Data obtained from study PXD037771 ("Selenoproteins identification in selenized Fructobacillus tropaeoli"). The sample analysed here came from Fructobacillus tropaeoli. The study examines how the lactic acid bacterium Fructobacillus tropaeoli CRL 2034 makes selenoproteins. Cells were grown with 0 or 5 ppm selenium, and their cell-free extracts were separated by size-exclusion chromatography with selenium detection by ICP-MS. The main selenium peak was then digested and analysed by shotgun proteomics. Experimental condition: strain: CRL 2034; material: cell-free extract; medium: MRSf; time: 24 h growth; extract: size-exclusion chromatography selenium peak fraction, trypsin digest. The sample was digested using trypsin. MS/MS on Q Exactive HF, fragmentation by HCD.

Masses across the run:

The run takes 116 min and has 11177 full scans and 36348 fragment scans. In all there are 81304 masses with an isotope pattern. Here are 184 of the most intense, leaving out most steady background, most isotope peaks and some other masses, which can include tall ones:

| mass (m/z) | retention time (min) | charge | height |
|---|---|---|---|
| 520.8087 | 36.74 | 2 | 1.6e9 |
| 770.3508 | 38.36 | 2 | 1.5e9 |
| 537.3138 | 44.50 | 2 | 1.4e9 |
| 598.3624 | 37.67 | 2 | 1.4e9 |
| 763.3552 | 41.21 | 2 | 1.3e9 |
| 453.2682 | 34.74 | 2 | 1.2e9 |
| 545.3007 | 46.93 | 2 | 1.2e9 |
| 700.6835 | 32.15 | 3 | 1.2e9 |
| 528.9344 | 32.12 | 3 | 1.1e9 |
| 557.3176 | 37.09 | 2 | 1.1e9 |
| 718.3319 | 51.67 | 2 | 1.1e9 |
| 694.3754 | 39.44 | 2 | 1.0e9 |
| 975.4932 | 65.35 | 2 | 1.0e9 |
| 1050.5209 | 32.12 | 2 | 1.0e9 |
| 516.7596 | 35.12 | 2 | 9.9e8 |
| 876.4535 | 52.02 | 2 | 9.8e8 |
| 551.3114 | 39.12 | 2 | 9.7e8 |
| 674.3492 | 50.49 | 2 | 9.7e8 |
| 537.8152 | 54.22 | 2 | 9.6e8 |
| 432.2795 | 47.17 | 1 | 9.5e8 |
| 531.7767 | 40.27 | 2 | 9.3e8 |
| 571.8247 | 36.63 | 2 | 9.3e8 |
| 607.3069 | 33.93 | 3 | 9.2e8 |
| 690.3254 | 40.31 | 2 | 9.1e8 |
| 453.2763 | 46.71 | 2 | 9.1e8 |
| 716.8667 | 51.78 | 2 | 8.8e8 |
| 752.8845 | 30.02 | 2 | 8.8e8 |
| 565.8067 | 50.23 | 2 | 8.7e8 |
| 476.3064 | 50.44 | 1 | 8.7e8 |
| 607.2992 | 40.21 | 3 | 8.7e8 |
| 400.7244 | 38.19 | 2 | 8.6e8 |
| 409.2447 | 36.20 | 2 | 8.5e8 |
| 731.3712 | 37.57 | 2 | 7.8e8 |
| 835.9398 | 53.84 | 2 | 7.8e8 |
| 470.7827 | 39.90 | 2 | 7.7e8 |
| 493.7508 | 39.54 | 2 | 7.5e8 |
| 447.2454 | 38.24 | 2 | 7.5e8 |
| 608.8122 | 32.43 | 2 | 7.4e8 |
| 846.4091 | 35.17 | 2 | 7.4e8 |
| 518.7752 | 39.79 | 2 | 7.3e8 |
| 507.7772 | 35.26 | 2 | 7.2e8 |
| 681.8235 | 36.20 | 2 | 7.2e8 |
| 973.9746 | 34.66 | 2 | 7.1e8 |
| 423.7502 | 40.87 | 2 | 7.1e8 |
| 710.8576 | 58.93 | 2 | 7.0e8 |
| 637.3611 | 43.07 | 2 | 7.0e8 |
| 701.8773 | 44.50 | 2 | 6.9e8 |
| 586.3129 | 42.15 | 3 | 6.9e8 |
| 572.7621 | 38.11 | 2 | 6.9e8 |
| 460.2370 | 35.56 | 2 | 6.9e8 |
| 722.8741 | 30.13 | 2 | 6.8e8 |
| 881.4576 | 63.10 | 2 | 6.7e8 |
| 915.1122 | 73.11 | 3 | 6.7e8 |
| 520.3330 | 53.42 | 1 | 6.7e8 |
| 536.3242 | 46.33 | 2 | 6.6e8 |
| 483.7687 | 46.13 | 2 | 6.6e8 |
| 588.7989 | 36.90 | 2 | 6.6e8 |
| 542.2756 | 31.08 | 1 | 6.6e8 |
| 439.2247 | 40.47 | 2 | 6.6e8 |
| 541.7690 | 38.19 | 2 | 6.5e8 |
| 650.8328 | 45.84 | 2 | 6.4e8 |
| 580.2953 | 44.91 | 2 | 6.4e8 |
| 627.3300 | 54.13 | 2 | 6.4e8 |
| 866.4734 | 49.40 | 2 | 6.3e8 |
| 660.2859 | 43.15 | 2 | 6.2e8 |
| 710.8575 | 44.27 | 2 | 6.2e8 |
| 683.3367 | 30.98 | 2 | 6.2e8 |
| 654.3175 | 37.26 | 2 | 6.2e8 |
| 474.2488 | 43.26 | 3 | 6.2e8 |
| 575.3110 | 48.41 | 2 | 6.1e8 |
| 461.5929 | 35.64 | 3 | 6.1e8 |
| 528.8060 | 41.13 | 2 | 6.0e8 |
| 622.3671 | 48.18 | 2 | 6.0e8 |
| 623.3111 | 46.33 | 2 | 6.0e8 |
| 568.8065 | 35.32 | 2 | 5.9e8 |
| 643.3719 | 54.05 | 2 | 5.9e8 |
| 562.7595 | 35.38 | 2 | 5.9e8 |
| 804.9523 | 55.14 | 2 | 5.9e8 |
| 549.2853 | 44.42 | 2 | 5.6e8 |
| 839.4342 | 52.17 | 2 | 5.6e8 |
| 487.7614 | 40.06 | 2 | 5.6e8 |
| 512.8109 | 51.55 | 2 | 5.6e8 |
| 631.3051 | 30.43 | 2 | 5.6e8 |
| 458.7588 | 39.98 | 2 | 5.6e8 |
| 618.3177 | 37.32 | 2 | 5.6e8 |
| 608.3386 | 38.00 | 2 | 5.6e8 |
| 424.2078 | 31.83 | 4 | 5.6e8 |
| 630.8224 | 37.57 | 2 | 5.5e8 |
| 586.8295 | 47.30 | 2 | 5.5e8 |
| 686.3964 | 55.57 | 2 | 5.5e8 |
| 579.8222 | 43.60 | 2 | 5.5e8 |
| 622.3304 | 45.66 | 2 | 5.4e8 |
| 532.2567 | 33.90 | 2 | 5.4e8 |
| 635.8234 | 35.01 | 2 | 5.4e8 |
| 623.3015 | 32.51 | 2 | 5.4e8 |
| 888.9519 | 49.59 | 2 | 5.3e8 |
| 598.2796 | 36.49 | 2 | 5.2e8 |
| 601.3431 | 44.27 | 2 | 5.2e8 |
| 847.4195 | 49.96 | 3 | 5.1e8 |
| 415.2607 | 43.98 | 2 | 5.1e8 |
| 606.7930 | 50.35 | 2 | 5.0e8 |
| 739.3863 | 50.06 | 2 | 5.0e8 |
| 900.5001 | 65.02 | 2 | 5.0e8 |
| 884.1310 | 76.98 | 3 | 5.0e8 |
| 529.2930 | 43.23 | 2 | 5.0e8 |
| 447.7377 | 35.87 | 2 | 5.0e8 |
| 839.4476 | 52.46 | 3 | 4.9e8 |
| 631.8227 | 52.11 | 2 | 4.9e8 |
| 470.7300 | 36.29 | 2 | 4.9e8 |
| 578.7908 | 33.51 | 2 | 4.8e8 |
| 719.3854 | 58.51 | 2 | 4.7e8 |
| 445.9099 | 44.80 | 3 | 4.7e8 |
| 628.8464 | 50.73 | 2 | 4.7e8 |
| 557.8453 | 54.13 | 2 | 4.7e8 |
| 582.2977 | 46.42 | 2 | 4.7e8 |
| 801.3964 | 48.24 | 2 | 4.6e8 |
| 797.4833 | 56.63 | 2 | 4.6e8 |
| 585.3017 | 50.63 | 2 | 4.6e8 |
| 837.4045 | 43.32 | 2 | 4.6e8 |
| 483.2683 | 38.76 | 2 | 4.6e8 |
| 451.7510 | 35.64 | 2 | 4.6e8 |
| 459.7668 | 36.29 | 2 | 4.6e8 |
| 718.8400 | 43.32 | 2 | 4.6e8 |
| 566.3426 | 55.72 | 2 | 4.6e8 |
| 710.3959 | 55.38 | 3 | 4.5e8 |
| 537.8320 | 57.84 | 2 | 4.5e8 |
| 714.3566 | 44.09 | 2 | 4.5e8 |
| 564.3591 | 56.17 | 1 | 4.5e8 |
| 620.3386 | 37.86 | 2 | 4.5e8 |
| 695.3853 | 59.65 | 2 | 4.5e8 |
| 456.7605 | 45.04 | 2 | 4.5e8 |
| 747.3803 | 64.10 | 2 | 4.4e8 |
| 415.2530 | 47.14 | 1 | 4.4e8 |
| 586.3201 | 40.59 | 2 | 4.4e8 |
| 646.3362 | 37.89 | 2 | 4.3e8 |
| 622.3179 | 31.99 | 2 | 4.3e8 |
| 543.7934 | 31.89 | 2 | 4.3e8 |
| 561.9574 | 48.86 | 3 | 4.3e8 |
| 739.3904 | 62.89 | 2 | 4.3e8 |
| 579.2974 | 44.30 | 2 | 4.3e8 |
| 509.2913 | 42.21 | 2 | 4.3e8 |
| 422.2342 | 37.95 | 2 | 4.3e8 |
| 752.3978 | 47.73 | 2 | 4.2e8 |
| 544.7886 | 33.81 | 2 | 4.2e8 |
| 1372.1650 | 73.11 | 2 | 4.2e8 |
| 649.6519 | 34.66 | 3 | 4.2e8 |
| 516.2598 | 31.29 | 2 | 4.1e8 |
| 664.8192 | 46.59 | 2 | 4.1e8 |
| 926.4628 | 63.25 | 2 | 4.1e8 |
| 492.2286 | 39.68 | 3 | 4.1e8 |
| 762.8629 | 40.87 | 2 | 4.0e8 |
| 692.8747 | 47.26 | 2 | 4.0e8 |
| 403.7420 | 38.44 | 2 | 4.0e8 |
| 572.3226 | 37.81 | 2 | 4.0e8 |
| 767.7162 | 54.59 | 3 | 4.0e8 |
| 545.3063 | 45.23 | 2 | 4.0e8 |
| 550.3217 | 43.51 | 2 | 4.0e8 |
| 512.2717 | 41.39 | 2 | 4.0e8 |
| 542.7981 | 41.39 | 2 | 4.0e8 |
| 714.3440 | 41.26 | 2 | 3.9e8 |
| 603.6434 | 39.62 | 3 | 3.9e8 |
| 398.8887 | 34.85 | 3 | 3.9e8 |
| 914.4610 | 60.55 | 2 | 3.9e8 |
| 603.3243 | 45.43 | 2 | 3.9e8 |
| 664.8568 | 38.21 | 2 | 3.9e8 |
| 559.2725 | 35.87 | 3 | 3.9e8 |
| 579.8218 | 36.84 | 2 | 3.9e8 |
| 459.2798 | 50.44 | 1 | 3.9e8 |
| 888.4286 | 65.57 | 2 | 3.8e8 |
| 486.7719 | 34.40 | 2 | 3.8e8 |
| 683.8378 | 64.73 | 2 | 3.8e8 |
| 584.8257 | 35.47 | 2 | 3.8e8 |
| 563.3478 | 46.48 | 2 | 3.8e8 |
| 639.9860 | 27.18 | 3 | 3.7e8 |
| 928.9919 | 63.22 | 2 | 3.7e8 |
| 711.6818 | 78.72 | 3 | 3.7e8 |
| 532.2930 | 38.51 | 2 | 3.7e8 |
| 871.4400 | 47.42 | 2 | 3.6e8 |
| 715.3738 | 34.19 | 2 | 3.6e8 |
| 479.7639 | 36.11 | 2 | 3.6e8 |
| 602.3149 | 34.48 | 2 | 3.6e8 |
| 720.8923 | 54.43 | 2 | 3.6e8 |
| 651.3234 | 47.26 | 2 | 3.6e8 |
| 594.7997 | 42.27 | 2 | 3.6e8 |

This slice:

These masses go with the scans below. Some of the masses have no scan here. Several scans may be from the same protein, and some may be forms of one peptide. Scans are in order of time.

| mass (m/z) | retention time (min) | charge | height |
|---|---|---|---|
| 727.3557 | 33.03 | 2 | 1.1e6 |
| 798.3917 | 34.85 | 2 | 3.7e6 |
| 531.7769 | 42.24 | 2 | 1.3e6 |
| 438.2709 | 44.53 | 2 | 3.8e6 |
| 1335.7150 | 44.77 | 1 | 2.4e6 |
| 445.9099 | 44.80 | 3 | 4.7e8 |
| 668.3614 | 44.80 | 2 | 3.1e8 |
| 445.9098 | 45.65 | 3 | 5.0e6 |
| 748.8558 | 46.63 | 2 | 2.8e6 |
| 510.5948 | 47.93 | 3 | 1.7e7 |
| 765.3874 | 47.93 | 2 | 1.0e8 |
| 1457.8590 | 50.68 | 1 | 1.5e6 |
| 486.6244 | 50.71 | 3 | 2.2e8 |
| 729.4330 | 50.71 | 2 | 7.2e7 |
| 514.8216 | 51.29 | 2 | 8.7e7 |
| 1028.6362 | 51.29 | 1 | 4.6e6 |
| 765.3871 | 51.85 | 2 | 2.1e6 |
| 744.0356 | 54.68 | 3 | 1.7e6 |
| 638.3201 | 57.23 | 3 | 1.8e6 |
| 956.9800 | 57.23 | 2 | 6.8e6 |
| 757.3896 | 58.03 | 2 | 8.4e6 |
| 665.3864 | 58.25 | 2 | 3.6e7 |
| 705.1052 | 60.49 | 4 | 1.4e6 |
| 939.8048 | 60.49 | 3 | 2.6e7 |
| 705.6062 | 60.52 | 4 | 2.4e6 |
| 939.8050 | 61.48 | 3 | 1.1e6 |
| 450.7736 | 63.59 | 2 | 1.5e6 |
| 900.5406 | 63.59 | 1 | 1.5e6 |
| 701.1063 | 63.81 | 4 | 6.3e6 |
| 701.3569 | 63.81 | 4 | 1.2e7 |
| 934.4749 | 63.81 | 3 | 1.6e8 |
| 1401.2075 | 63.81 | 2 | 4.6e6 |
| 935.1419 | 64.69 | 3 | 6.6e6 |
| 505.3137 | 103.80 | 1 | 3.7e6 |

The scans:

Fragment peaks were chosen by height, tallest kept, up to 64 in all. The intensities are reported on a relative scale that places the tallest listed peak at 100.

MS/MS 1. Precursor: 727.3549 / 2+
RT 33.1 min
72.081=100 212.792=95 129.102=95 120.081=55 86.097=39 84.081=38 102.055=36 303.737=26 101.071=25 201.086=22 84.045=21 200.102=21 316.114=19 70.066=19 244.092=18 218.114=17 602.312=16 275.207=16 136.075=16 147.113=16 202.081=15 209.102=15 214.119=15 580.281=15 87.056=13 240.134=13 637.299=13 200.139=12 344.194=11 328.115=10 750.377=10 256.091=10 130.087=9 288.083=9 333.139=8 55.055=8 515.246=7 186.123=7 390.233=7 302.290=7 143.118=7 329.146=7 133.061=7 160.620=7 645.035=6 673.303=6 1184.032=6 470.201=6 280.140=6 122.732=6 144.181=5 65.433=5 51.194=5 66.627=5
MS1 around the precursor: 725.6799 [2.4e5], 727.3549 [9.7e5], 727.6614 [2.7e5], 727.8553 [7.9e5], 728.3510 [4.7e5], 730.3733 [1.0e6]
ID: AHASNVGIASNVDQA, probability 95%
What each peak is: {"218.114": "y2 +QA", "333.139": "y3 +D", "209.102": "b2 +AH", "280.140": "b3 +A", "580.281": "b6 +SNV", "637.299": "b7 +G", "200.102": "y2-H2O", "201.086": "y2-NH3", "316.114": "y3-NH3", "329.146": "internal-NVD", "72.081": "immonium V", "84.045": "immonium Q-NH3", "86.097": "immonium L/I", "87.056": "immonium N", "101.071": "immonium Q"}

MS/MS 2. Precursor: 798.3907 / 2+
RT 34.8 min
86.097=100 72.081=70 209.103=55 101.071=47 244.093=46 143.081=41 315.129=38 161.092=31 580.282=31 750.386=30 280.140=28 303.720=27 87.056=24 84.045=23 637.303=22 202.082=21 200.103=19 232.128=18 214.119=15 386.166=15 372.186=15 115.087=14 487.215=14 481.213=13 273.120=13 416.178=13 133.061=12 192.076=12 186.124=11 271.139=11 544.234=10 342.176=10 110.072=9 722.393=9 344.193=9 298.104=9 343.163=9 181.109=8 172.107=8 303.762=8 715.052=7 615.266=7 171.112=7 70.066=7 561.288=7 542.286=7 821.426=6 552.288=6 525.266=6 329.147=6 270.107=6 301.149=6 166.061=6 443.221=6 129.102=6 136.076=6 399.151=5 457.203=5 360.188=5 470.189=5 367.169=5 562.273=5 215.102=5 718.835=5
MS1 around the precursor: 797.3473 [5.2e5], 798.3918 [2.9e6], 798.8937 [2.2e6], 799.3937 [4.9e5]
Against scan 1, this peptide measures about 142.07 Da heavier. The peaks in common include scan 1's b2, b3, b6 and b7. Moved by the same mass: scan 1's y2 to 360.188 (y4 here).
ID: AHASNVGIASNVDQAAA, probability 99%
What each peak is: {"161.092": "y2 +AA", "232.128": "y3 +A", "360.188": "y4 +Q", "209.103": "b2 +AH", "280.140": "b3 +A", "367.169": "b4 +S", "481.213": "b5 +N", "580.282": "b6 +V", "637.303": "b7 +G", "750.386": "b8 +I", "821.426": "b9 +A", "561.288": "b12 2+ +SNV", "143.081": "y2-H2O", "214.119": "y3-H2O", "342.176": "y4-H2O", "343.163": "y4-NH3", "457.203": "y5-H2O", "562.273": "b6-H2O", "552.288": "b12-H2O 2+", "181.109": "a2", "722.393": "a8", "171.112": "internal-GI", "172.107": "internal-QA-CO", "200.103": "internal-QA", "202.082": "internal-SN", "215.102": "internal-VD", "244.093": "internal-DQ", "271.139": "internal-NVG", "273.120": "internal-ASN", "301.149": "internal-SNV", "315.129": "internal-DQA", "329.147": "internal-NVD", "372.186": "internal-ASNV", "386.166": "internal-DQAA", "416.178": "internal-SNVD", "72.081": "immonium V", "84.045": "immonium Q-NH3", "86.097": "immonium L/I", "87.056": "immonium N", "101.071": "immonium Q", "110.072": "immonium H"}

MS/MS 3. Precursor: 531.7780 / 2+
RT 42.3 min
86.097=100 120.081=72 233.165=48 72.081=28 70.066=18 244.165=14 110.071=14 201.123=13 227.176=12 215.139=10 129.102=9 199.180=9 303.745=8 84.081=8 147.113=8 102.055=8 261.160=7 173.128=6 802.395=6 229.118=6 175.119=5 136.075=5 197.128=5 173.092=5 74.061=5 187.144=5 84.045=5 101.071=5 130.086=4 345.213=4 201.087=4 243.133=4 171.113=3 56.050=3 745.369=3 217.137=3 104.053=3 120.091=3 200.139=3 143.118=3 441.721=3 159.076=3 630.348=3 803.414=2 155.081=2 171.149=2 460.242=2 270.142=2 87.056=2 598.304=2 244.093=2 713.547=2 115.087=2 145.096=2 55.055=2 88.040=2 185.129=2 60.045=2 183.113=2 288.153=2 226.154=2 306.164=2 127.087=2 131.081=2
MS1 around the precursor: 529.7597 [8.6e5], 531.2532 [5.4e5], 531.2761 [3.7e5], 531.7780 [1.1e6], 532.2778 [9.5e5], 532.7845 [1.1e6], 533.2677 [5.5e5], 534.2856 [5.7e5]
ID: FLGDAVDTPK, probability 99%
What each peak is: {"147.113": "y1 +K", "244.165": "y2 +P", "345.213": "y3 +T", "460.242": "y4 +D", "630.348": "y6 +AV", "745.369": "y7 +D", "802.395": "y8 +G", "261.160": "b2 +FL", "129.102": "y1-H2O", "130.086": "y1-NH3", "226.154": "y2-H2O", "233.165": "a2", "143.118": "internal-LG-CO", "171.113": "internal-LG", "244.093": "internal-GDA", "70.066": "immonium P", "72.081": "immonium V", "74.061": "immonium T", "84.081": "immonium K-NH3", "86.097": "immonium L/I", "88.040": "immonium D", "120.081": "immonium F"}

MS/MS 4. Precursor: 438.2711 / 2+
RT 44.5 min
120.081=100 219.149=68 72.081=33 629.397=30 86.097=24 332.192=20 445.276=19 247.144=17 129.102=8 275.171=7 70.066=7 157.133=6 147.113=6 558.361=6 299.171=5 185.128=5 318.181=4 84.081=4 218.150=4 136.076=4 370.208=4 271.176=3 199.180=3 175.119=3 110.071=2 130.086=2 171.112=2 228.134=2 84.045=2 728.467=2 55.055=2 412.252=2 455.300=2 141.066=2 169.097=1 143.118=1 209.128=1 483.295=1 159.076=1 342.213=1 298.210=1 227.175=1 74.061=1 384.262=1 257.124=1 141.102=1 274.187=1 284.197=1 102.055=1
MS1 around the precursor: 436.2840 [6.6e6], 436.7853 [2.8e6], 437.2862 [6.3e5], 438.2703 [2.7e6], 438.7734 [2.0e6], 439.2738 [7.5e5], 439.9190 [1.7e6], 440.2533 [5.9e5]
ID: FVAIIGGAK, probability 99%
What each peak is: {"147.113": "y1 +K", "218.150": "y2 +A", "275.171": "y3 +G", "332.192": "y4 +G", "445.276": "y5 +I", "558.361": "y6 +I", "629.397": "y7 +A", "728.467": "y8 +V", "247.144": "b2 +FV", "318.181": "b3 +A", "129.102": "y1-H2O", "130.086": "y1-NH3", "219.149": "a2", "143.118": "internal-VA-CO", "157.133": "internal-AI-CO", "171.112": "internal-VA", "185.128": "internal-AI", "199.180": "internal-II-CO", "227.175": "internal-II", "228.134": "internal-IGG", "284.197": "internal-VAI", "298.210": "internal-AII", "299.171": "internal-IGGA", "72.081": "immonium V", "84.081": "immonium K-NH3", "86.097": "immonium L/I", "120.081": "immonium F"}

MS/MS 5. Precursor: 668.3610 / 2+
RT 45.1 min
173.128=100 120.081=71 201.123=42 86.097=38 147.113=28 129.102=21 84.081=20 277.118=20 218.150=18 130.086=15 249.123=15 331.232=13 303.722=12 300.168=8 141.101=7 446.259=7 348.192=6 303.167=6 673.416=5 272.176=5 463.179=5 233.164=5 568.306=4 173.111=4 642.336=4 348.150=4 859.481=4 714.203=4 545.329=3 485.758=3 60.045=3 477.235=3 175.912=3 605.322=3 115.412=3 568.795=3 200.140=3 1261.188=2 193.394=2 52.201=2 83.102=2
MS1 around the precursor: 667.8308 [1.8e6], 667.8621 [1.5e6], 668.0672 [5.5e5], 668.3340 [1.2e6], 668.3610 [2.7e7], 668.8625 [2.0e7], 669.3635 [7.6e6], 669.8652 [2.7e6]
ID: SLFEADKVDLAK, probability 99%
What each peak is: {"147.113": "y1 +K", "218.150": "y2 +A", "331.232": "y3 +L", "446.259": "y4 +D", "545.329": "y5 +V", "673.416": "y6 +K", "859.481": "y8 +AD", "568.306": "y10 2+ +FE", "201.123": "b2 +SL", "348.192": "b3 +F", "477.235": "b4 +E", "129.102": "y1-H2O", "130.086": "y1-NH3", "200.140": "y2-H2O", "485.758": "y9-H2O 2+", "60.045": "a1", "173.128": "a2", "249.123": "internal-FE-CO", "277.118": "internal-FE", "463.179": "internal-FEAD", "84.081": "immonium K-NH3", "86.097": "immonium L/I", "120.081": "immonium F"}

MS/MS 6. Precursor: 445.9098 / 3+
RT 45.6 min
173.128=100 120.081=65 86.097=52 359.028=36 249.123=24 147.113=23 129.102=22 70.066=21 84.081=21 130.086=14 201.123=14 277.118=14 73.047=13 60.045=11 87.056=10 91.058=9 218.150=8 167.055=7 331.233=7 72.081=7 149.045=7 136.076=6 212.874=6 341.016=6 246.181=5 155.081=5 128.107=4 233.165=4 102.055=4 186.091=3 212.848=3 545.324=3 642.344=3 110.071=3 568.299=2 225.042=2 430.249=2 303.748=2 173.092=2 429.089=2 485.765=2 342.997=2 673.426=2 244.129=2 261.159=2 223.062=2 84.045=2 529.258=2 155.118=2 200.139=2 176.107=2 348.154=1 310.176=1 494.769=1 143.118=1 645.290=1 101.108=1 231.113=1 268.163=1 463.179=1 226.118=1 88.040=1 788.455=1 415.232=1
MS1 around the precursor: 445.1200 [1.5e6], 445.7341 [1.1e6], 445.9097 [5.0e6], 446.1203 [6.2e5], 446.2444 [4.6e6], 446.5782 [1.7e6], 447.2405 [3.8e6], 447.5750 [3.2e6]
Same neutral mass as scan 5, at another charge. Recurring here: that scan's b2, y1, y2, y3, y5, y6 and y10 2+.
ID: SLFEADKVDLAK, probability 99%
What each peak is: {"147.113": "y1 +K", "218.150": "y2 +A", "331.233": "y3 +L", "545.324": "y5 +VD", "673.426": "y6 +K", "788.455": "y7 +D", "430.249": "y8 2+ +A", "494.769": "y9 2+ +E", "568.299": "y10 2+ +F", "201.123": "b2 +SL", "129.102": "y1-H2O", "130.086": "y1-NH3", "200.139": "y2-H2O", "485.765": "y9-H2O 2+", "645.290": "b6-H2O", "60.045": "a1", "173.128": "a2", "233.165": "internal-LF-CO", "244.129": "internal-DK", "249.123": "internal-FE-CO", "261.159": "internal-LF", "277.118": "internal-FE", "348.154": "internal-FEA", "463.179": "internal-FEAD", "72.081": "immonium V", "84.045": "immonium E-H2O", "84.081": "immonium K-NH3", "86.097": "immonium L/I", "88.040": "immonium D", "101.108": "immonium K", "102.055": "immonium E", "120.081": "immonium F"}

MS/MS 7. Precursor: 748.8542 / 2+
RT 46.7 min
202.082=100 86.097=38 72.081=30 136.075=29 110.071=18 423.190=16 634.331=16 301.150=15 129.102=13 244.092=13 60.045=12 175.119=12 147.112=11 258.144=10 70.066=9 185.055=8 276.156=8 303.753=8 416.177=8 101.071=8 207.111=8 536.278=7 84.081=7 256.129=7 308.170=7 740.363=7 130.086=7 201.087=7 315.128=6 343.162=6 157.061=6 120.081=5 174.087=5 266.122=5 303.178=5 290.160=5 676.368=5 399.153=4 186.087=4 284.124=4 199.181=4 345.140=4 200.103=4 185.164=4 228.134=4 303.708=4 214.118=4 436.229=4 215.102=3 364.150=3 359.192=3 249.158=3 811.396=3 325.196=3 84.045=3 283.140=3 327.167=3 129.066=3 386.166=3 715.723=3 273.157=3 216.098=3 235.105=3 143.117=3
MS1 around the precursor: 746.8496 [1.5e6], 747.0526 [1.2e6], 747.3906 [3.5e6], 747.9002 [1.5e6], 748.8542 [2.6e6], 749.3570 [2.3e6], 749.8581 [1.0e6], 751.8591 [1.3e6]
ID: SNVDQAAAGFLM[Oxidation]EK, probability 99%
What each peak is: {"147.112": "y1 +K", "276.156": "y2 +E", "423.190": "y3 +M[Oxidation]", "536.278": "y4 +L", "740.363": "y6 +GF", "811.396": "y7 +A", "202.082": "b2 +SN", "301.150": "b3 +V", "416.177": "b4 +D", "129.102": "y1-H2O", "130.086": "y1-NH3", "258.144": "y2-H2O", "359.192": "y3-CH4SO", "676.368": "y6-CH4SO", "185.055": "b2-NH3", "283.140": "b3-H2O", "284.124": "b3-NH3", "399.153": "b4-NH3", "60.045": "a1", "174.087": "a2", "273.157": "a3", "129.066": "internal-AG", "200.103": "internal-QA", "214.118": "internal-NV", "215.102": "internal-VD", "216.098": "internal-DQ-CO", "244.092": "internal-DQ", "315.128": "internal-DQA", "343.162": "internal-VDQ", "386.166": "internal-DQAA", "72.081": "immonium V", "84.045": "immonium E-H2O", "84.081": "immonium K-NH3", "86.097": "immonium L/I", "101.071": "immonium Q", "120.081": "immonium F"}

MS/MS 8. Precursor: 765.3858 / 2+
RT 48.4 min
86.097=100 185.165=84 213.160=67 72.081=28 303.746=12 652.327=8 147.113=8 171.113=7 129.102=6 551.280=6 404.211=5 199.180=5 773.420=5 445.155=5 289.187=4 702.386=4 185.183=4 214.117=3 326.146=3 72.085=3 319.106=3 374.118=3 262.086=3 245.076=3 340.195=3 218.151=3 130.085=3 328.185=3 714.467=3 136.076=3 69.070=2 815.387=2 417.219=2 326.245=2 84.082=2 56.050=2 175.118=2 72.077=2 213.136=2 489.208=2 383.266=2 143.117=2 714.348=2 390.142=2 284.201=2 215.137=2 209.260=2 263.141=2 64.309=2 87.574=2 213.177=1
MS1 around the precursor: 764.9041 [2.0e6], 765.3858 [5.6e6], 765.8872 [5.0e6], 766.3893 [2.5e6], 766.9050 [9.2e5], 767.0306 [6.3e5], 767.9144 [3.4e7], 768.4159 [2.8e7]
ID: VIIGGGM[Oxidation]AYTFDAAK, probability 99%
What each peak is: {"147.113": "y1 +K", "218.151": "y2 +A", "289.187": "y3 +A", "404.211": "y4 +D", "551.280": "y5 +F", "652.327": "y6 +T", "815.387": "y7 +Y", "213.160": "b2 +VI", "326.245": "b3 +I", "383.266": "b4 +G", "129.102": "y1-H2O", "130.085": "y1-NH3", "185.165": "a2", "143.117": "internal-IG-CO", "171.113": "internal-IG", "262.086": "internal-GGM[Oxidation]", "319.106": "internal-GGGM[Oxidation]", "72.081": "immonium V", "84.082": "immonium K-NH3", "86.097": "immonium L/I", "136.076": "immonium Y"}

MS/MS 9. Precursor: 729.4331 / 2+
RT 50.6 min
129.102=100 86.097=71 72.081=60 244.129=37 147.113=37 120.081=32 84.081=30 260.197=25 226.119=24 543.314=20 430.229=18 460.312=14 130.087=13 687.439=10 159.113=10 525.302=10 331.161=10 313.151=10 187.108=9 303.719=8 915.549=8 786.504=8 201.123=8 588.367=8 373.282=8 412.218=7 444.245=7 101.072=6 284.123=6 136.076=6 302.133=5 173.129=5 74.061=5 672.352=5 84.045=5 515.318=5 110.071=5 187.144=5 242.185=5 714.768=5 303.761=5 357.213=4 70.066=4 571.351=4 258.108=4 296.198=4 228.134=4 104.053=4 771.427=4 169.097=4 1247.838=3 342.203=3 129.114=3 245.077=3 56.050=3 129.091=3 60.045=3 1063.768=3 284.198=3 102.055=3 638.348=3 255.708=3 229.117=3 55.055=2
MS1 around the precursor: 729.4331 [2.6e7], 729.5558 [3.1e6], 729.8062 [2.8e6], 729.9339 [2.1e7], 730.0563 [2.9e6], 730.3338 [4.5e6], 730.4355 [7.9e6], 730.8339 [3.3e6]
ID: VSDKIEVVQSLLK, probability 99%
What each peak is: {"147.113": "y1 +K", "260.197": "y2 +L", "373.282": "y3 +L", "460.312": "y4 +S", "588.367": "y5 +Q", "687.439": "y6 +V", "786.504": "y7 +V", "915.549": "y8 +E", "187.108": "b2 +VS", "302.133": "b3 +D", "430.229": "b4 +K", "543.314": "b5 +I", "672.352": "b6 +E", "771.427": "b7 +V", "129.102": "y1-H2O", "130.087": "y1-NH3", "242.185": "y2-H2O", "571.351": "y5-NH3", "169.097": "b2-H2O", "284.123": "b3-H2O", "412.218": "b4-H2O", "525.302": "b5-H2O", "159.113": "a2", "515.318": "a5", "173.129": "internal-SL-CO", "201.123": "internal-SL", "228.134": "internal-VQ", "229.117": "internal-EV", "244.129": "internal-DK", "313.151": "internal-SDK-H2O", "331.161": "internal-SDK", "342.203": "internal-IEV", "357.213": "internal-DKI", "444.245": "internal-SDKI", "60.045": "immonium S", "72.081": "immonium V", "84.045": "immonium E-H2O", "84.081": "immonium K-NH3", "86.097": "immonium L/I", "101.072": "immonium Q", "102.055": "immonium E"}

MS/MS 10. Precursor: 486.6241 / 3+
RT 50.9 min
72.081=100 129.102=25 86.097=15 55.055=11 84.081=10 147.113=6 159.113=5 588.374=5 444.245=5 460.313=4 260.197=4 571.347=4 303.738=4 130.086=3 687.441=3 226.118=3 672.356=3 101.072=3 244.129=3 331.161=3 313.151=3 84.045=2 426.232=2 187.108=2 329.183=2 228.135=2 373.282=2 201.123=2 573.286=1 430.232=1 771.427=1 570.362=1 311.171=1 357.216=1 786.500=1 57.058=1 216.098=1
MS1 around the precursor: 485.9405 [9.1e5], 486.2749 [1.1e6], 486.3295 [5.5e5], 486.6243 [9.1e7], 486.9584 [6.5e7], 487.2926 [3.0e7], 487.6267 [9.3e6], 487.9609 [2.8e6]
The same neutral mass as scan 9, at another charge and at about the same time. The peaks in common include scan 9's b7, y1, y2, y3, y4, y5, y6 and y7.
ID: VSDKIEVVQSLLK, probability 99%
What each peak is: {"147.113": "y1 +K", "260.197": "y2 +L", "373.282": "y3 +L", "460.313": "y4 +S", "588.374": "y5 +Q", "687.441": "y6 +V", "786.500": "y7 +V", "187.108": "b2 +VS", "430.232": "b4 +DK", "672.356": "b6 +IE", "771.427": "b7 +V", "129.102": "y1-H2O", "130.086": "y1-NH3", "570.362": "y5-H2O", "571.347": "y5-NH3", "159.113": "a2", "201.123": "internal-SL", "216.098": "internal-QS", "228.135": "internal-VQ", "244.129": "internal-DK", "311.171": "internal-QSL-H2O", "313.151": "internal-SDK-H2O", "329.183": "internal-QSL", "331.161": "internal-SDK", "357.216": "internal-DKI", "444.245": "internal-SDKI", "72.081": "immonium V", "84.045": "immonium E-H2O", "84.081": "immonium K-NH3", "86.097": "immonium L/I", "101.072": "immonium Q"}

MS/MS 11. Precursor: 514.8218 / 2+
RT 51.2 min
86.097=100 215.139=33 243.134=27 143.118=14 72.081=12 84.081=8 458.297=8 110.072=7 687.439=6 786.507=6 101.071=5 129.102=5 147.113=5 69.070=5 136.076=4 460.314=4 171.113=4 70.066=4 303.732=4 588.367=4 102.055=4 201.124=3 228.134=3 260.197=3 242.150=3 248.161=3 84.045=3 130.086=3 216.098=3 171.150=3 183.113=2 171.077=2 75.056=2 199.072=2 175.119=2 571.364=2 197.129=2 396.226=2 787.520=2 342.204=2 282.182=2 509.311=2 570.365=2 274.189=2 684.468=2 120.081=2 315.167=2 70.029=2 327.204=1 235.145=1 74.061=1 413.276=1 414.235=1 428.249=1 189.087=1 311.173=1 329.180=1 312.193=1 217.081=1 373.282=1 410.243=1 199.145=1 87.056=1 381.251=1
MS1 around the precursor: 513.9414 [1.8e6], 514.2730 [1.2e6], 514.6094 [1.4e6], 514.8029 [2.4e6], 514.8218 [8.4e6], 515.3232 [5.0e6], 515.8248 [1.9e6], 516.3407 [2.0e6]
Relative to scan 10, this peptide measures about 429.22 Da lighter. Recurring here: scan 10's y1, y2, y3, y4, y5, y6 and y7. Shifted by that mass: that scan's b6 to 243.134 (b2 here), b7 to 342.204 (b3 here).
ID: IEVVQSLLK, probability 99%
What each peak is: {"147.113": "y1 +K", "260.197": "y2 +L", "373.282": "y3 +L", "460.314": "y4 +S", "588.367": "y5 +Q", "687.439": "y6 +V", "786.507": "y7 +V", "243.134": "b2 +IE", "342.204": "b3 +V", "129.102": "y1-H2O", "130.086": "y1-NH3", "570.365": "y5-H2O", "215.139": "a2", "171.150": "internal-VV-CO", "183.113": "internal-SL-H2O", "199.145": "internal-VV", "201.124": "internal-SL", "216.098": "internal-QS", "228.134": "internal-VQ", "311.173": "internal-QSL-H2O", "315.167": "internal-VQS", "327.204": "internal-VVQ", "329.180": "internal-QSL", "414.235": "internal-VVQS", "428.249": "internal-VQSL", "72.081": "immonium V", "84.045": "immonium E-H2O", "84.081": "immonium K-NH3", "86.097": "immonium L/I", "101.071": "immonium Q", "102.055": "immonium E"}

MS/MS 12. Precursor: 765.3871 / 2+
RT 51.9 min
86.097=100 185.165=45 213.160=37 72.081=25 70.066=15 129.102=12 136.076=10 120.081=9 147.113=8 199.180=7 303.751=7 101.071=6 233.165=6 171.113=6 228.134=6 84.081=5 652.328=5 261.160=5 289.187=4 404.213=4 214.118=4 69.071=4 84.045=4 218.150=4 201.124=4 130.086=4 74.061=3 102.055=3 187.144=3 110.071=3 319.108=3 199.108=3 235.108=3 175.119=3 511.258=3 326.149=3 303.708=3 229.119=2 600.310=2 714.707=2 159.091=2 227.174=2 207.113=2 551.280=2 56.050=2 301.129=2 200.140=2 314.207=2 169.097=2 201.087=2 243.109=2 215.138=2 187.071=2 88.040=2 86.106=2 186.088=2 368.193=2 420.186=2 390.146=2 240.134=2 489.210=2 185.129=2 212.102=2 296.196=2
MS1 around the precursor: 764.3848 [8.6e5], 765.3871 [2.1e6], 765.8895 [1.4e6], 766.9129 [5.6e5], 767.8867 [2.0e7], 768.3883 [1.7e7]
Same precursor as scan 8, but 3 min later. Recurring here: that scan's b2, y1, y2, y3, y4, y5 and y6.
ID: VIIGGGM[Oxidation]AYTFDAAK, probability 99%
What each peak is: {"147.113": "y1 +K", "218.150": "y2 +A", "289.187": "y3 +A", "404.213": "y4 +D", "551.280": "y5 +F", "652.328": "y6 +T", "213.160": "b2 +VI", "129.102": "y1-H2O", "130.086": "y1-NH3", "200.140": "y2-H2O", "201.124": "y2-NH3", "185.165": "a2", "171.113": "internal-IG", "187.071": "internal-DA", "199.180": "internal-II-CO", "207.113": "internal-AY-CO", "227.174": "internal-II", "228.134": "internal-IGG", "235.108": "internal-AY", "319.108": "internal-GGGM[Oxidation]", "72.081": "immonium V", "74.061": "immonium T", "84.081": "immonium K-NH3", "86.097": "immonium L/I", "88.040": "immonium D", "120.081": "immonium F", "136.076": "immonium Y"}

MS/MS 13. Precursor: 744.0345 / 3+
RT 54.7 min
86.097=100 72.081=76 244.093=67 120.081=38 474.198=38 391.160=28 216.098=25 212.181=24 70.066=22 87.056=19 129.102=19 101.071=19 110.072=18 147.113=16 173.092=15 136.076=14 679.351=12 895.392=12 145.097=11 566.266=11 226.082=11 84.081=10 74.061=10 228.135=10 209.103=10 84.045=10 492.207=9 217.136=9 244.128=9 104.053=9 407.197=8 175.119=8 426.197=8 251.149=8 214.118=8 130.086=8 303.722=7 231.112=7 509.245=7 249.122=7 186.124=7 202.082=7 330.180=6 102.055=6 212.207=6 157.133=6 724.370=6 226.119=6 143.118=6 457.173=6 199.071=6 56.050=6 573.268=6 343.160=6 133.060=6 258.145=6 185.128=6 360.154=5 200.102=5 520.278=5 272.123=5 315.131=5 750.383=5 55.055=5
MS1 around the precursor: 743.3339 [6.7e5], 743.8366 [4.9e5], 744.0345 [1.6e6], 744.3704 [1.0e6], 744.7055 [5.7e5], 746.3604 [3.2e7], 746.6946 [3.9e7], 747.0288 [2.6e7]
ID: HASNVGIASNVDQAAAGFLMEK, probability 90%
What each peak is: {"147.113": "y1 +K", "74.061": "y1 2+", "407.197": "y3 +ME", "520.278": "y4 +L", "724.370": "y6 +GF", "209.103": "b2 +HA", "509.245": "b5 +SNV", "566.266": "b6 +G", "679.351": "b7 +I", "750.383": "b8 +A", "129.102": "y1-H2O", "130.086": "y1-NH3", "258.145": "y2-H2O", "200.102": "internal-AAG", "214.118": "internal-AAA", "315.131": "internal-DQA", "343.160": "internal-VDQ", "72.081": "immonium V", "84.045": "immonium E-H2O", "84.081": "immonium K-NH3", "86.097": "immonium L/I", "87.056": "immonium N", "101.071": "immonium Q", "102.055": "immonium E", "104.053": "immonium M", "110.072": "immonium H", "120.081": "immonium F"}

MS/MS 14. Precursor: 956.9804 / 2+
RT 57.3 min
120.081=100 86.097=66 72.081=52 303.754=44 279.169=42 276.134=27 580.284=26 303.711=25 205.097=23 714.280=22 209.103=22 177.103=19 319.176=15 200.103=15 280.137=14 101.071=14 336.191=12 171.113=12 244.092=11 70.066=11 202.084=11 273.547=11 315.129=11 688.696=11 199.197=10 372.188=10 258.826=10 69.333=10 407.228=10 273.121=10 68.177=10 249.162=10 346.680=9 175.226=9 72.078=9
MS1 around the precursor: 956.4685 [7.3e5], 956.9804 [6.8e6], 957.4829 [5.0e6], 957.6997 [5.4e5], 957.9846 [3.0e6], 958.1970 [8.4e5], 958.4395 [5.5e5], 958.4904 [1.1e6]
Compared with scan 2, this peptide measures about 317.18 Da heavier. Shared peaks include scan 2's b2, b3 and b6.
ID: AHASNVGIASNVDQAAAGFL, probability 90%
What each peak is: {"279.169": "y2 +FL", "336.191": "y3 +G", "407.228": "y4 +A", "209.103": "b2 +AH", "280.137": "b3 +A", "580.284": "b6 +SNV", "171.113": "internal-GI", "177.103": "internal-GF-CO", "200.103": "internal-QA", "205.097": "internal-GF", "244.092": "internal-DQ", "273.121": "internal-ASN", "276.134": "internal-AGF", "315.129": "internal-DQA", "372.188": "internal-ASNV", "72.081": "immonium V", "86.097": "immonium L/I", "101.071": "immonium Q", "120.081": "immonium F"}

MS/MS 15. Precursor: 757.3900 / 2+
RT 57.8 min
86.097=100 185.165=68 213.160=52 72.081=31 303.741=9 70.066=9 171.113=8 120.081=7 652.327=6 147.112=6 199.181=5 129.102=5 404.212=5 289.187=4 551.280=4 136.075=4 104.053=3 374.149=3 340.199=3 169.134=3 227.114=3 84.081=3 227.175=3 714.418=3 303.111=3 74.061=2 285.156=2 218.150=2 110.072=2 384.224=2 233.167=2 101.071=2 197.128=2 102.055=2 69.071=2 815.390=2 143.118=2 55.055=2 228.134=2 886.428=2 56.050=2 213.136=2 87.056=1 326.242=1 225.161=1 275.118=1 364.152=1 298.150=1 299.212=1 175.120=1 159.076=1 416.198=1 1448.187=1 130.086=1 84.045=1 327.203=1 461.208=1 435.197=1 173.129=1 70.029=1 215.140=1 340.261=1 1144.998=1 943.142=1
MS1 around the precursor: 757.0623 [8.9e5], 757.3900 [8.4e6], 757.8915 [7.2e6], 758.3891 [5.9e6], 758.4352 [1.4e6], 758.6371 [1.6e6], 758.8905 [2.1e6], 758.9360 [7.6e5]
Against scan 8, the neutral mass is about 15.99 Da lighter. Shared peaks include that scan's b3, y1, y2, y3, y4, y5, y6 and y7.
ID: VIIGGGMAYTFDAAK, probability 99%
What each peak is: {"147.112": "y1 +K", "218.150": "y2 +A", "289.187": "y3 +A", "404.212": "y4 +D", "551.280": "y5 +F", "652.327": "y6 +T", "815.390": "y7 +Y", "886.428": "y8 +A", "213.160": "b2 +VI", "326.242": "b3 +I", "129.102": "y1-H2O", "130.086": "y1-NH3", "185.165": "a2", "143.118": "internal-IG-CO", "171.113": "internal-IG", "199.181": "internal-II-CO", "227.175": "internal-II", "228.134": "internal-IGG", "285.156": "internal-IGGG", "303.111": "internal-GGGM", "72.081": "immonium V", "74.061": "immonium T", "84.081": "immonium K-NH3", "86.097": "immonium L/I", "104.053": "immonium M", "120.081": "immonium F", "136.075": "immonium Y"}

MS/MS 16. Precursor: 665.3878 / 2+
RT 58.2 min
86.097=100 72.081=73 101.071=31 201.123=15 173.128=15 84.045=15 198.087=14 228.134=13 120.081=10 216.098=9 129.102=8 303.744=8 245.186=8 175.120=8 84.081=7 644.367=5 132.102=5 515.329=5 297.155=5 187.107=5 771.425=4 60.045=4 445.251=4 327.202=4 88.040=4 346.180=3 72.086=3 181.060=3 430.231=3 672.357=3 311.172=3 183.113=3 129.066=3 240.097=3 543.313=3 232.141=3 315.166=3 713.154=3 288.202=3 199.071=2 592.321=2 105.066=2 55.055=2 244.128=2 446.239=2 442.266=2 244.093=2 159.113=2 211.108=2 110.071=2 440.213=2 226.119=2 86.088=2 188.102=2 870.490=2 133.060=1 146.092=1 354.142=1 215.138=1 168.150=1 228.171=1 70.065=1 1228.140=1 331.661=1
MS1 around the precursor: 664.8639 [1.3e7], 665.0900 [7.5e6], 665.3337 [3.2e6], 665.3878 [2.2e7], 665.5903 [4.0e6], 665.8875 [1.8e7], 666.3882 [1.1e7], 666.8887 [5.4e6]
Compared with scan 10, the neutral mass is about 128.09 Da lighter. Recurring here: scan 10's b2, b4, b6 and b7. Shifted by that mass: scan 10's y3 to 245.186 (y2 here).
ID: VSDKIEVVQSLL, probability 90%
What each peak is: {"132.102": "y1 +L", "245.186": "y2 +L", "187.107": "b2 +VS", "430.231": "b4 +DK", "543.313": "b5 +I", "672.357": "b6 +E", "771.425": "b7 +V", "870.490": "b8 +V", "442.266": "y4-H2O", "159.113": "a2", "173.128": "internal-SL-CO", "183.113": "internal-SL-H2O", "188.102": "internal-QS-CO", "198.087": "internal-QS-H2O", "201.123": "internal-SL", "216.098": "internal-QS", "228.134": "internal-VQ", "244.128": "internal-DK", "297.155": "internal-VQS-H2O", "315.166": "internal-VQS", "327.202": "internal-VVQ", "60.045": "immonium S", "72.081": "immonium V", "84.045": "immonium E-H2O", "84.081": "immonium K-NH3", "86.097": "immonium L/I", "88.040": "immonium D", "101.071": "immonium Q"}

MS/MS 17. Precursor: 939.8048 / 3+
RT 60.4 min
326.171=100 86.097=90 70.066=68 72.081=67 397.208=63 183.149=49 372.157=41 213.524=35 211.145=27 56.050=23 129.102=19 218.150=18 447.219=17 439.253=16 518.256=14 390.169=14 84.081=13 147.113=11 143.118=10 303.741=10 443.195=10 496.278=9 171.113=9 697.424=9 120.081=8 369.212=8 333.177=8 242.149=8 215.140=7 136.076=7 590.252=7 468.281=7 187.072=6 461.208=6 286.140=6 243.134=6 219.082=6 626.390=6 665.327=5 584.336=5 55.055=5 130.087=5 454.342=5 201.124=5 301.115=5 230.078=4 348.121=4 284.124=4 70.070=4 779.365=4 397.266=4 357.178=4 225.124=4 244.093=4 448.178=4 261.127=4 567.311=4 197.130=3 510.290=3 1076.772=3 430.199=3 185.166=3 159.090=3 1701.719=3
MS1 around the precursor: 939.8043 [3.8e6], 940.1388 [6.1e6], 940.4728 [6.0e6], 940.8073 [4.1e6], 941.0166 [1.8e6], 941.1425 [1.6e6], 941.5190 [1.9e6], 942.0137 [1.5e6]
ID: ELM[Oxidation]AEAGDKLVLPIDAVAADNFANDAK, probability 90%
What each peak is: {"147.113": "y1 +K", "218.150": "y2 +A", "333.177": "y3 +D", "447.219": "y4 +N", "518.256": "y5 +A", "665.327": "y6 +F", "779.365": "y7 +N", "243.134": "b2 +EL", "390.169": "b3 +M[Oxidation]", "461.208": "b4 +A", "590.252": "b5 +E", "129.102": "y1-H2O", "130.087": "y1-NH3", "201.124": "y2-NH3", "430.199": "y4-NH3", "225.124": "b2-H2O", "326.171": "b3-CH4SO", "372.157": "b3-H2O", "397.208": "b4-CH4SO", "443.195": "b4-H2O", "215.140": "a2", "143.118": "internal-AV-CO", "171.113": "internal-AV", "183.149": "internal-LP-CO", "187.072": "internal-DA", "211.145": "internal-LP", "219.082": "internal-M[Oxidation]A", "230.078": "internal-DN", "242.149": "internal-AVA", "244.093": "internal-AGD", "261.127": "internal-LM[Oxidation]", "286.140": "internal-DAV", "301.115": "internal-ADN", "348.121": "internal-M[Oxidation]AE", "357.178": "internal-DAVA", "439.253": "internal-LPID", "454.342": "internal-KLVL", "496.278": "internal-PIDAV", "567.311": "internal-PIDAVA", "70.066": "immonium P", "72.081": "immonium V", "84.081": "immonium K-NH3", "86.097": "immonium L/I", "120.081": "immonium F"}

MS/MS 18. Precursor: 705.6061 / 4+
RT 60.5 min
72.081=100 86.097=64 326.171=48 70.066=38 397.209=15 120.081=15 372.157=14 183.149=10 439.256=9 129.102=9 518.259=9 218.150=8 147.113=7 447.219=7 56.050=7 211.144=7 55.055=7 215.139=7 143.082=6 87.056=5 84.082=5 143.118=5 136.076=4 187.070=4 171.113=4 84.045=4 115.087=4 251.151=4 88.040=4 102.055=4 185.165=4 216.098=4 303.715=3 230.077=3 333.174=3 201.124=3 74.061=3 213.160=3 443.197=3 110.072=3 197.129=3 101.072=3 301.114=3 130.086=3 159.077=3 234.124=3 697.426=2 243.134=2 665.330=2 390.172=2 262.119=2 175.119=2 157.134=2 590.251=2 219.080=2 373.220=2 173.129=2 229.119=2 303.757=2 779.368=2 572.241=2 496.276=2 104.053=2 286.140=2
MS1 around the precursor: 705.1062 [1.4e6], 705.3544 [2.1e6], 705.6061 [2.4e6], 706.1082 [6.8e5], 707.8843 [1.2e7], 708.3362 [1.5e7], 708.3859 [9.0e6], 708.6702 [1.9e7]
ID: ELM[Oxidation]AEAGDKLVLPIDAVAADNFANDAK with an M+2 precursor, probability 90%
What each peak is: {"147.113": "y1 +K", "74.061": "y1 2+", "218.150": "y2 +A", "333.174": "y3 +D", "447.219": "y4 +N", "518.259": "y5 +A", "665.330": "y6 +F", "779.368": "y7 +N", "243.134": "b2 +EL", "390.172": "b3 +M[Oxidation]", "590.251": "b5 +AE", "129.102": "y1-H2O", "130.086": "y1-NH3", "201.124": "y2-NH3", "326.171": "b3-CH4SO", "372.157": "b3-H2O", "397.209": "b4-CH4SO", "443.197": "b4-H2O", "572.241": "b5-H2O", "102.055": "a1", "215.139": "a2", "115.087": "internal-AA-CO", "143.082": "internal-AA", "143.118": "internal-AV-CO", "159.077": "internal-DA-CO", "171.113": "internal-AV", "183.149": "internal-LP-CO", "185.165": "internal-LV-CO", "187.070": "internal-DA", "211.144": "internal-LP", "213.160": "internal-LV", "219.080": "internal-M[Oxidation]A", "229.119": "internal-ID", "230.077": "internal-DN", "234.124": "internal-NF-CO", "262.119": "internal-NF", "286.140": "internal-DAV", "301.114": "internal-ADN", "439.256": "internal-LPID", "496.276": "internal-PIDAV", "70.066": "immonium P", "72.081": "immonium V", "84.045": "immonium E-H2O", "84.082": "immonium K-NH3", "86.097": "immonium L/I", "87.056": "immonium N", "88.040": "immonium D", "104.053": "immonium M", "120.081": "immonium F"}

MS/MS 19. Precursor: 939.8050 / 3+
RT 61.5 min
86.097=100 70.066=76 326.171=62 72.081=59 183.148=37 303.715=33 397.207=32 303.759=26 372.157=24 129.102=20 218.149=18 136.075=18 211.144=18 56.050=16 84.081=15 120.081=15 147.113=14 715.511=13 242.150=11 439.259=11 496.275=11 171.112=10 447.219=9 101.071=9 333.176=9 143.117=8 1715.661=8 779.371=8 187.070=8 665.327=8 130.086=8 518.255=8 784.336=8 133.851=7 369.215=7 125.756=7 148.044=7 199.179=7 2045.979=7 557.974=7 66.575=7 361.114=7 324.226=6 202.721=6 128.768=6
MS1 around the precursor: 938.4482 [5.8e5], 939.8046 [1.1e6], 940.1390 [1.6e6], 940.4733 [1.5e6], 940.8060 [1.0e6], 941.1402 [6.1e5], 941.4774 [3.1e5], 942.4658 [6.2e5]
The same precursor as scan 17. Recurring here: that scan's y1, y2, y3, y4, y5, y6 and y7.
ID: ELM[Oxidation]AEAGDKLVLPIDAVAADNFANDAK, probability 90%
What each peak is: {"147.113": "y1 +K", "218.149": "y2 +A", "333.176": "y3 +D", "447.219": "y4 +N", "518.255": "y5 +A", "665.327": "y6 +F", "779.371": "y7 +N", "129.102": "y1-H2O", "130.086": "y1-NH3", "326.171": "b3-CH4SO", "372.157": "b3-H2O", "397.207": "b4-CH4SO", "143.117": "internal-AV-CO", "171.112": "internal-AV", "183.148": "internal-LP-CO", "187.070": "internal-DA", "211.144": "internal-LP", "242.150": "internal-AVA", "324.226": "internal-LPI", "496.275": "internal-PIDAV", "70.066": "immonium P", "72.081": "immonium V", "84.081": "immonium K-NH3", "86.097": "immonium L/I", "120.081": "immonium F"}

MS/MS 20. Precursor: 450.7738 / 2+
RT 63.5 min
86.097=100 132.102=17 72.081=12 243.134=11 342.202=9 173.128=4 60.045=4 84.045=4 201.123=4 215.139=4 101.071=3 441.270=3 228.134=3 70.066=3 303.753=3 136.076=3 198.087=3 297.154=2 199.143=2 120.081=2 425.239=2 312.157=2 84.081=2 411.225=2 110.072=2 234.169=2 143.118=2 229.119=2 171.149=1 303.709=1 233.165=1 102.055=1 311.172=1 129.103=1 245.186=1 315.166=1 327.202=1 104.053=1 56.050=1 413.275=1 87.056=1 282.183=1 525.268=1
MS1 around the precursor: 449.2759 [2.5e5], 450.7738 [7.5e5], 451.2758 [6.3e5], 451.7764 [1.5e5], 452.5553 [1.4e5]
Relative to scan 11, the neutral mass is about 128.10 Da lighter. Recurring here: that scan's b2 and b3. Moved by the same mass: scan 11's y2 to 132.102 (y1 here), y3 to 245.186 (y2 here).
ID: IEVVQSLL, probability 95%
What each peak is: {"132.102": "y1 +L", "245.186": "y2 +L", "243.134": "b2 +IE", "342.202": "b3 +V", "441.270": "b4 +V", "215.139": "a2", "413.275": "a4", "171.149": "internal-VV-CO", "173.128": "internal-SL-CO", "199.143": "internal-VV", "201.123": "internal-SL", "228.134": "internal-VQ", "229.119": "internal-EV", "297.154": "internal-VQS-H2O", "315.166": "internal-VQS", "327.202": "internal-VVQ", "60.045": "immonium S", "72.081": "immonium V", "84.045": "immonium E-H2O", "86.097": "immonium L/I", "101.071": "immonium Q", "102.055": "immonium E"}

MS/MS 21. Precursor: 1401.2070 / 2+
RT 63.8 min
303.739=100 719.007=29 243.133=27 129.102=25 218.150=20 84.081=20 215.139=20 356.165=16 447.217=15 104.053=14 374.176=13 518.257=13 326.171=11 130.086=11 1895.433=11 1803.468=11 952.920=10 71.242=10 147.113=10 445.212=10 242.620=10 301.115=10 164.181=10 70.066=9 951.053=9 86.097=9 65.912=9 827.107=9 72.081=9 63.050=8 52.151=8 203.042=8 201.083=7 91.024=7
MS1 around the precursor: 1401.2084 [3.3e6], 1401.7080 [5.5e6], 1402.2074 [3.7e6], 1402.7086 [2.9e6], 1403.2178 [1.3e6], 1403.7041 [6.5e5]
Against scan 17, the neutral mass is about 15.99 Da lighter. Shared peaks include scan 17's b2, y1, y2, y4 and y5. Shifted by that mass: scan 17's b3 to 374.176, b4 to 445.212.
ID: ELMAEAGDKLVLPIDAVAADNFANDAK, probability 90%
What each peak is: {"147.113": "y1 +K", "218.150": "y2 +A", "447.217": "y4 +ND", "518.257": "y5 +A", "243.133": "b2 +EL", "374.176": "b3 +M", "445.212": "b4 +A", "129.102": "y1-H2O", "130.086": "y1-NH3", "356.165": "b3-H2O", "215.139": "a2", "301.115": "internal-ADN", "326.171": "internal-PID", "70.066": "immonium P", "72.081": "immonium V", "84.081": "immonium K-NH3", "86.097": "immonium L/I", "104.053": "immonium M"}

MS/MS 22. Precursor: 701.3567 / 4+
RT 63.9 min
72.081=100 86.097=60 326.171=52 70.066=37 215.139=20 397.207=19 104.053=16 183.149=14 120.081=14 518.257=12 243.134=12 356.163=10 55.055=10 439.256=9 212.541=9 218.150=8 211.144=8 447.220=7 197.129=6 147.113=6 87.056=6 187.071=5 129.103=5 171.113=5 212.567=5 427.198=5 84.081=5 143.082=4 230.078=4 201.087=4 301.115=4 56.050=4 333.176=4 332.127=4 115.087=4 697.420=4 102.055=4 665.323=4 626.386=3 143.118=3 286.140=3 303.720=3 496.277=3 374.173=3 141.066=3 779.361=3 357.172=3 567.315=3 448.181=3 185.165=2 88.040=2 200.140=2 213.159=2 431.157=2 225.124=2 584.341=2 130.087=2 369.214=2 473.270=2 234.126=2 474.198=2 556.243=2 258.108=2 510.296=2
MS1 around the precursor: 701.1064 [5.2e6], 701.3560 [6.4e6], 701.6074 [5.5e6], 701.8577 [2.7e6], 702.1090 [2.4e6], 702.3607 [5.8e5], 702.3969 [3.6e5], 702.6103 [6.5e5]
ID: ELMAEAGDKLVLPIDAVAADNFANDAK with an M+1 precursor, probability 90%
What each peak is: {"147.113": "y1 +K", "218.150": "y2 +A", "333.176": "y3 +D", "447.220": "y4 +N", "518.257": "y5 +A", "665.323": "y6 +F", "779.361": "y7 +N", "243.134": "b2 +EL", "374.173": "b3 +M", "129.103": "y1-H2O", "130.087": "y1-NH3", "200.140": "y2-H2O", "225.124": "b2-H2O", "356.163": "b3-H2O", "427.198": "b4-H2O", "556.243": "b5-H2O", "102.055": "a1", "215.139": "a2", "115.087": "internal-AA-CO", "143.082": "internal-AA", "143.118": "internal-AV-CO", "171.113": "internal-AV", "183.149": "internal-LP-CO", "185.165": "internal-LV-CO", "187.071": "internal-DA", "201.087": "internal-AE", "211.144": "internal-LP", "213.159": "internal-LV", "230.078": "internal-DN", "258.108": "internal-EAG", "286.140": "internal-DAV", "301.115": "internal-ADN", "326.171": "internal-PID", "332.127": "internal-MAE", "397.207": "internal-PIDA", "439.256": "internal-LPID", "448.181": "internal-ADNF", "496.277": "internal-PIDAV", "567.315": "internal-PIDAVA", "70.066": "immonium P", "72.081": "immonium V", "84.081": "immonium K-NH3", "86.097": "immonium L/I", "87.056": "immonium N", "88.040": "immonium D", "104.053": "immonium M", "120.081": "immonium F"}

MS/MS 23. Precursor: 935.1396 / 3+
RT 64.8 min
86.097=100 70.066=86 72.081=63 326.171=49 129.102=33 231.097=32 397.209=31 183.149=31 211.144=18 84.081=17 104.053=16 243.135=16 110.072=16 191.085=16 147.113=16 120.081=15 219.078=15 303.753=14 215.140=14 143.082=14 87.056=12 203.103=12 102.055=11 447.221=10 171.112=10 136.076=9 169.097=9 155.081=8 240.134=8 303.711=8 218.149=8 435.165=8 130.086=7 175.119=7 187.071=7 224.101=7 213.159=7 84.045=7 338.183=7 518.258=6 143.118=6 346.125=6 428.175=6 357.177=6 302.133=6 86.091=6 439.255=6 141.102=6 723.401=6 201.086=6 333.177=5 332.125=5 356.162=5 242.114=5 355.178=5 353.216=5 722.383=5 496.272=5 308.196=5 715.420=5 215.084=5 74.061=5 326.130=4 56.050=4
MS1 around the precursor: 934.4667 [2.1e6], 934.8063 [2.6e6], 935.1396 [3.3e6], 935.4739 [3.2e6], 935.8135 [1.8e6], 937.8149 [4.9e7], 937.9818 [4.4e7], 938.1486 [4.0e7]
ID: ELMAEAGDKLVLPIDAVAADNFANDAK with an M+2 precursor, probability 25% / MAETTPVTMTIDQEQGRLDAVLGQAK, probability 5%
What each peak is under the best match: {"147.113": "y1 +K", "74.061": "y1 2+", "218.149": "y2 +A", "333.177": "y3 +D", "447.221": "y4 +N", "518.258": "y5 +A", "243.135": "b2 +EL", "129.102": "y1-H2O", "130.086": "y1-NH3", "356.162": "b3-H2O", "102.055": "a1", "215.140": "a2", "143.082": "internal-AA", "143.118": "internal-AV-CO", "171.112": "internal-AV", "183.149": "internal-LP-CO", "187.071": "internal-DA", "201.086": "internal-AE", "211.144": "internal-LP", "213.159": "internal-LV", "326.171": "internal-PID", "332.125": "internal-MAE", "357.177": "internal-DAVA", "397.209": "internal-PIDA", "439.255": "internal-LPID", "70.066": "immonium P", "72.081": "immonium V", "84.045": "immonium E-H2O", "84.081": "immonium K-NH3", "86.097": "immonium L/I", "87.056": "immonium N", "104.053": "immonium M", "120.081": "immonium F"}

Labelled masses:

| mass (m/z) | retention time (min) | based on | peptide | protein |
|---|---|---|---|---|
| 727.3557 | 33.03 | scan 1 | AHASNVGIASNVDQA | pgk |
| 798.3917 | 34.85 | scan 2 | AHASNVGIASNVDQAAA | pgk |
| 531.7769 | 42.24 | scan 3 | FLGDAVDTPK | pgk |
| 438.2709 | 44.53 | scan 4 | FVAIIGGAK | pgk |
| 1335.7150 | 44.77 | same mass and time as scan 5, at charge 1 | SLFEADKVDLAK | pgk |
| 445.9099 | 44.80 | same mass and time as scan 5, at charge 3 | SLFEADKVDLAK | pgk |
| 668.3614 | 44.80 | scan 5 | SLFEADKVDLAK | pgk |
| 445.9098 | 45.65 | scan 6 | SLFEADKVDLAK | pgk |
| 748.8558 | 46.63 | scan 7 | SNVDQAAAGFLM[Oxidation]EK | pgk |
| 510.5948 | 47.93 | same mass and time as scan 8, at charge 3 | VIIGGGM[Oxidation]AYTFDAAK | pgk |
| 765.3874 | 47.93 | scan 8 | VIIGGGM[Oxidation]AYTFDAAK | pgk |
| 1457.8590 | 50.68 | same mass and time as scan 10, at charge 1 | VSDKIEVVQSLLK | pgk |
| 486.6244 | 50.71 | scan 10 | VSDKIEVVQSLLK | pgk |
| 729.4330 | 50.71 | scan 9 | VSDKIEVVQSLLK | pgk |
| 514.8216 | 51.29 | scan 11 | IEVVQSLLK | pgk |
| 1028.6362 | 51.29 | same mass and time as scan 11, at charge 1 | IEVVQSLLK | pgk |
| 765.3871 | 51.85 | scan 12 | VIIGGGM[Oxidation]AYTFDAAK | pgk |
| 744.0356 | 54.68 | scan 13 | HASNVGIASNVDQAAAGFLMEK | pgk |
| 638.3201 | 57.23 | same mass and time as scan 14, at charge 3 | AHASNVGIASNVDQAAAGFL | pgk |
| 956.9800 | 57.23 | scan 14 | AHASNVGIASNVDQAAAGFL | pgk |
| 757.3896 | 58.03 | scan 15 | VIIGGGMAYTFDAAK | pgk |
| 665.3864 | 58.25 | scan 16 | VSDKIEVVQSLL | pgk |
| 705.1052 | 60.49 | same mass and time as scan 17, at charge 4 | ELM[Oxidation]AEAGDKLVLPIDAVAADNFANDAK | pgk |
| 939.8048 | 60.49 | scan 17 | ELM[Oxidation]AEAGDKLVLPIDAVAADNFANDAK | pgk |
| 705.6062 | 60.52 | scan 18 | ELM[Oxidation]AEAGDKLVLPIDAVAADNFANDAK with an M+2 precursor | pgk |
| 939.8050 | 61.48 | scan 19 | ELM[Oxidation]AEAGDKLVLPIDAVAADNFANDAK | pgk |
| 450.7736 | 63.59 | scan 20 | IEVVQSLL | pgk |
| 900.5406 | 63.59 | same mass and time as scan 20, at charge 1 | IEVVQSLL | pgk |
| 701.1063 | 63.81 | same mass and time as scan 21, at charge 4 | ELMAEAGDKLVLPIDAVAADNFANDAK | pgk |
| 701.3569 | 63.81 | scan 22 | ELMAEAGDKLVLPIDAVAADNFANDAK with an M+1 precursor | pgk |
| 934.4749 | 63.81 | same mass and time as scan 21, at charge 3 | ELMAEAGDKLVLPIDAVAADNFANDAK | pgk |
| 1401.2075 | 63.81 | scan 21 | ELMAEAGDKLVLPIDAVAADNFANDAK | pgk |
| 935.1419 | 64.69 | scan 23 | ELMAEAGDKLVLPIDAVAADNFANDAK with an M+2 precursor (only a guess) | pgk, if the peptide is right |
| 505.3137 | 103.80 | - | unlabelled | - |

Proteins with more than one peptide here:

- Scans 1, 2, 3, 4, 5, 6, 7, 8, 9, 10, 11, 12, 13, 14, 15, 16, 17, 18, 19, 20, 21 and 22: 14 peptides of Phosphoglycerate kinase (pgk, A0A3F3H4C0). These scans cover residues 162-184, 188-197, 200-221, 226-240 and 247-285 of its 405 residues. Scan 23 may belong here too.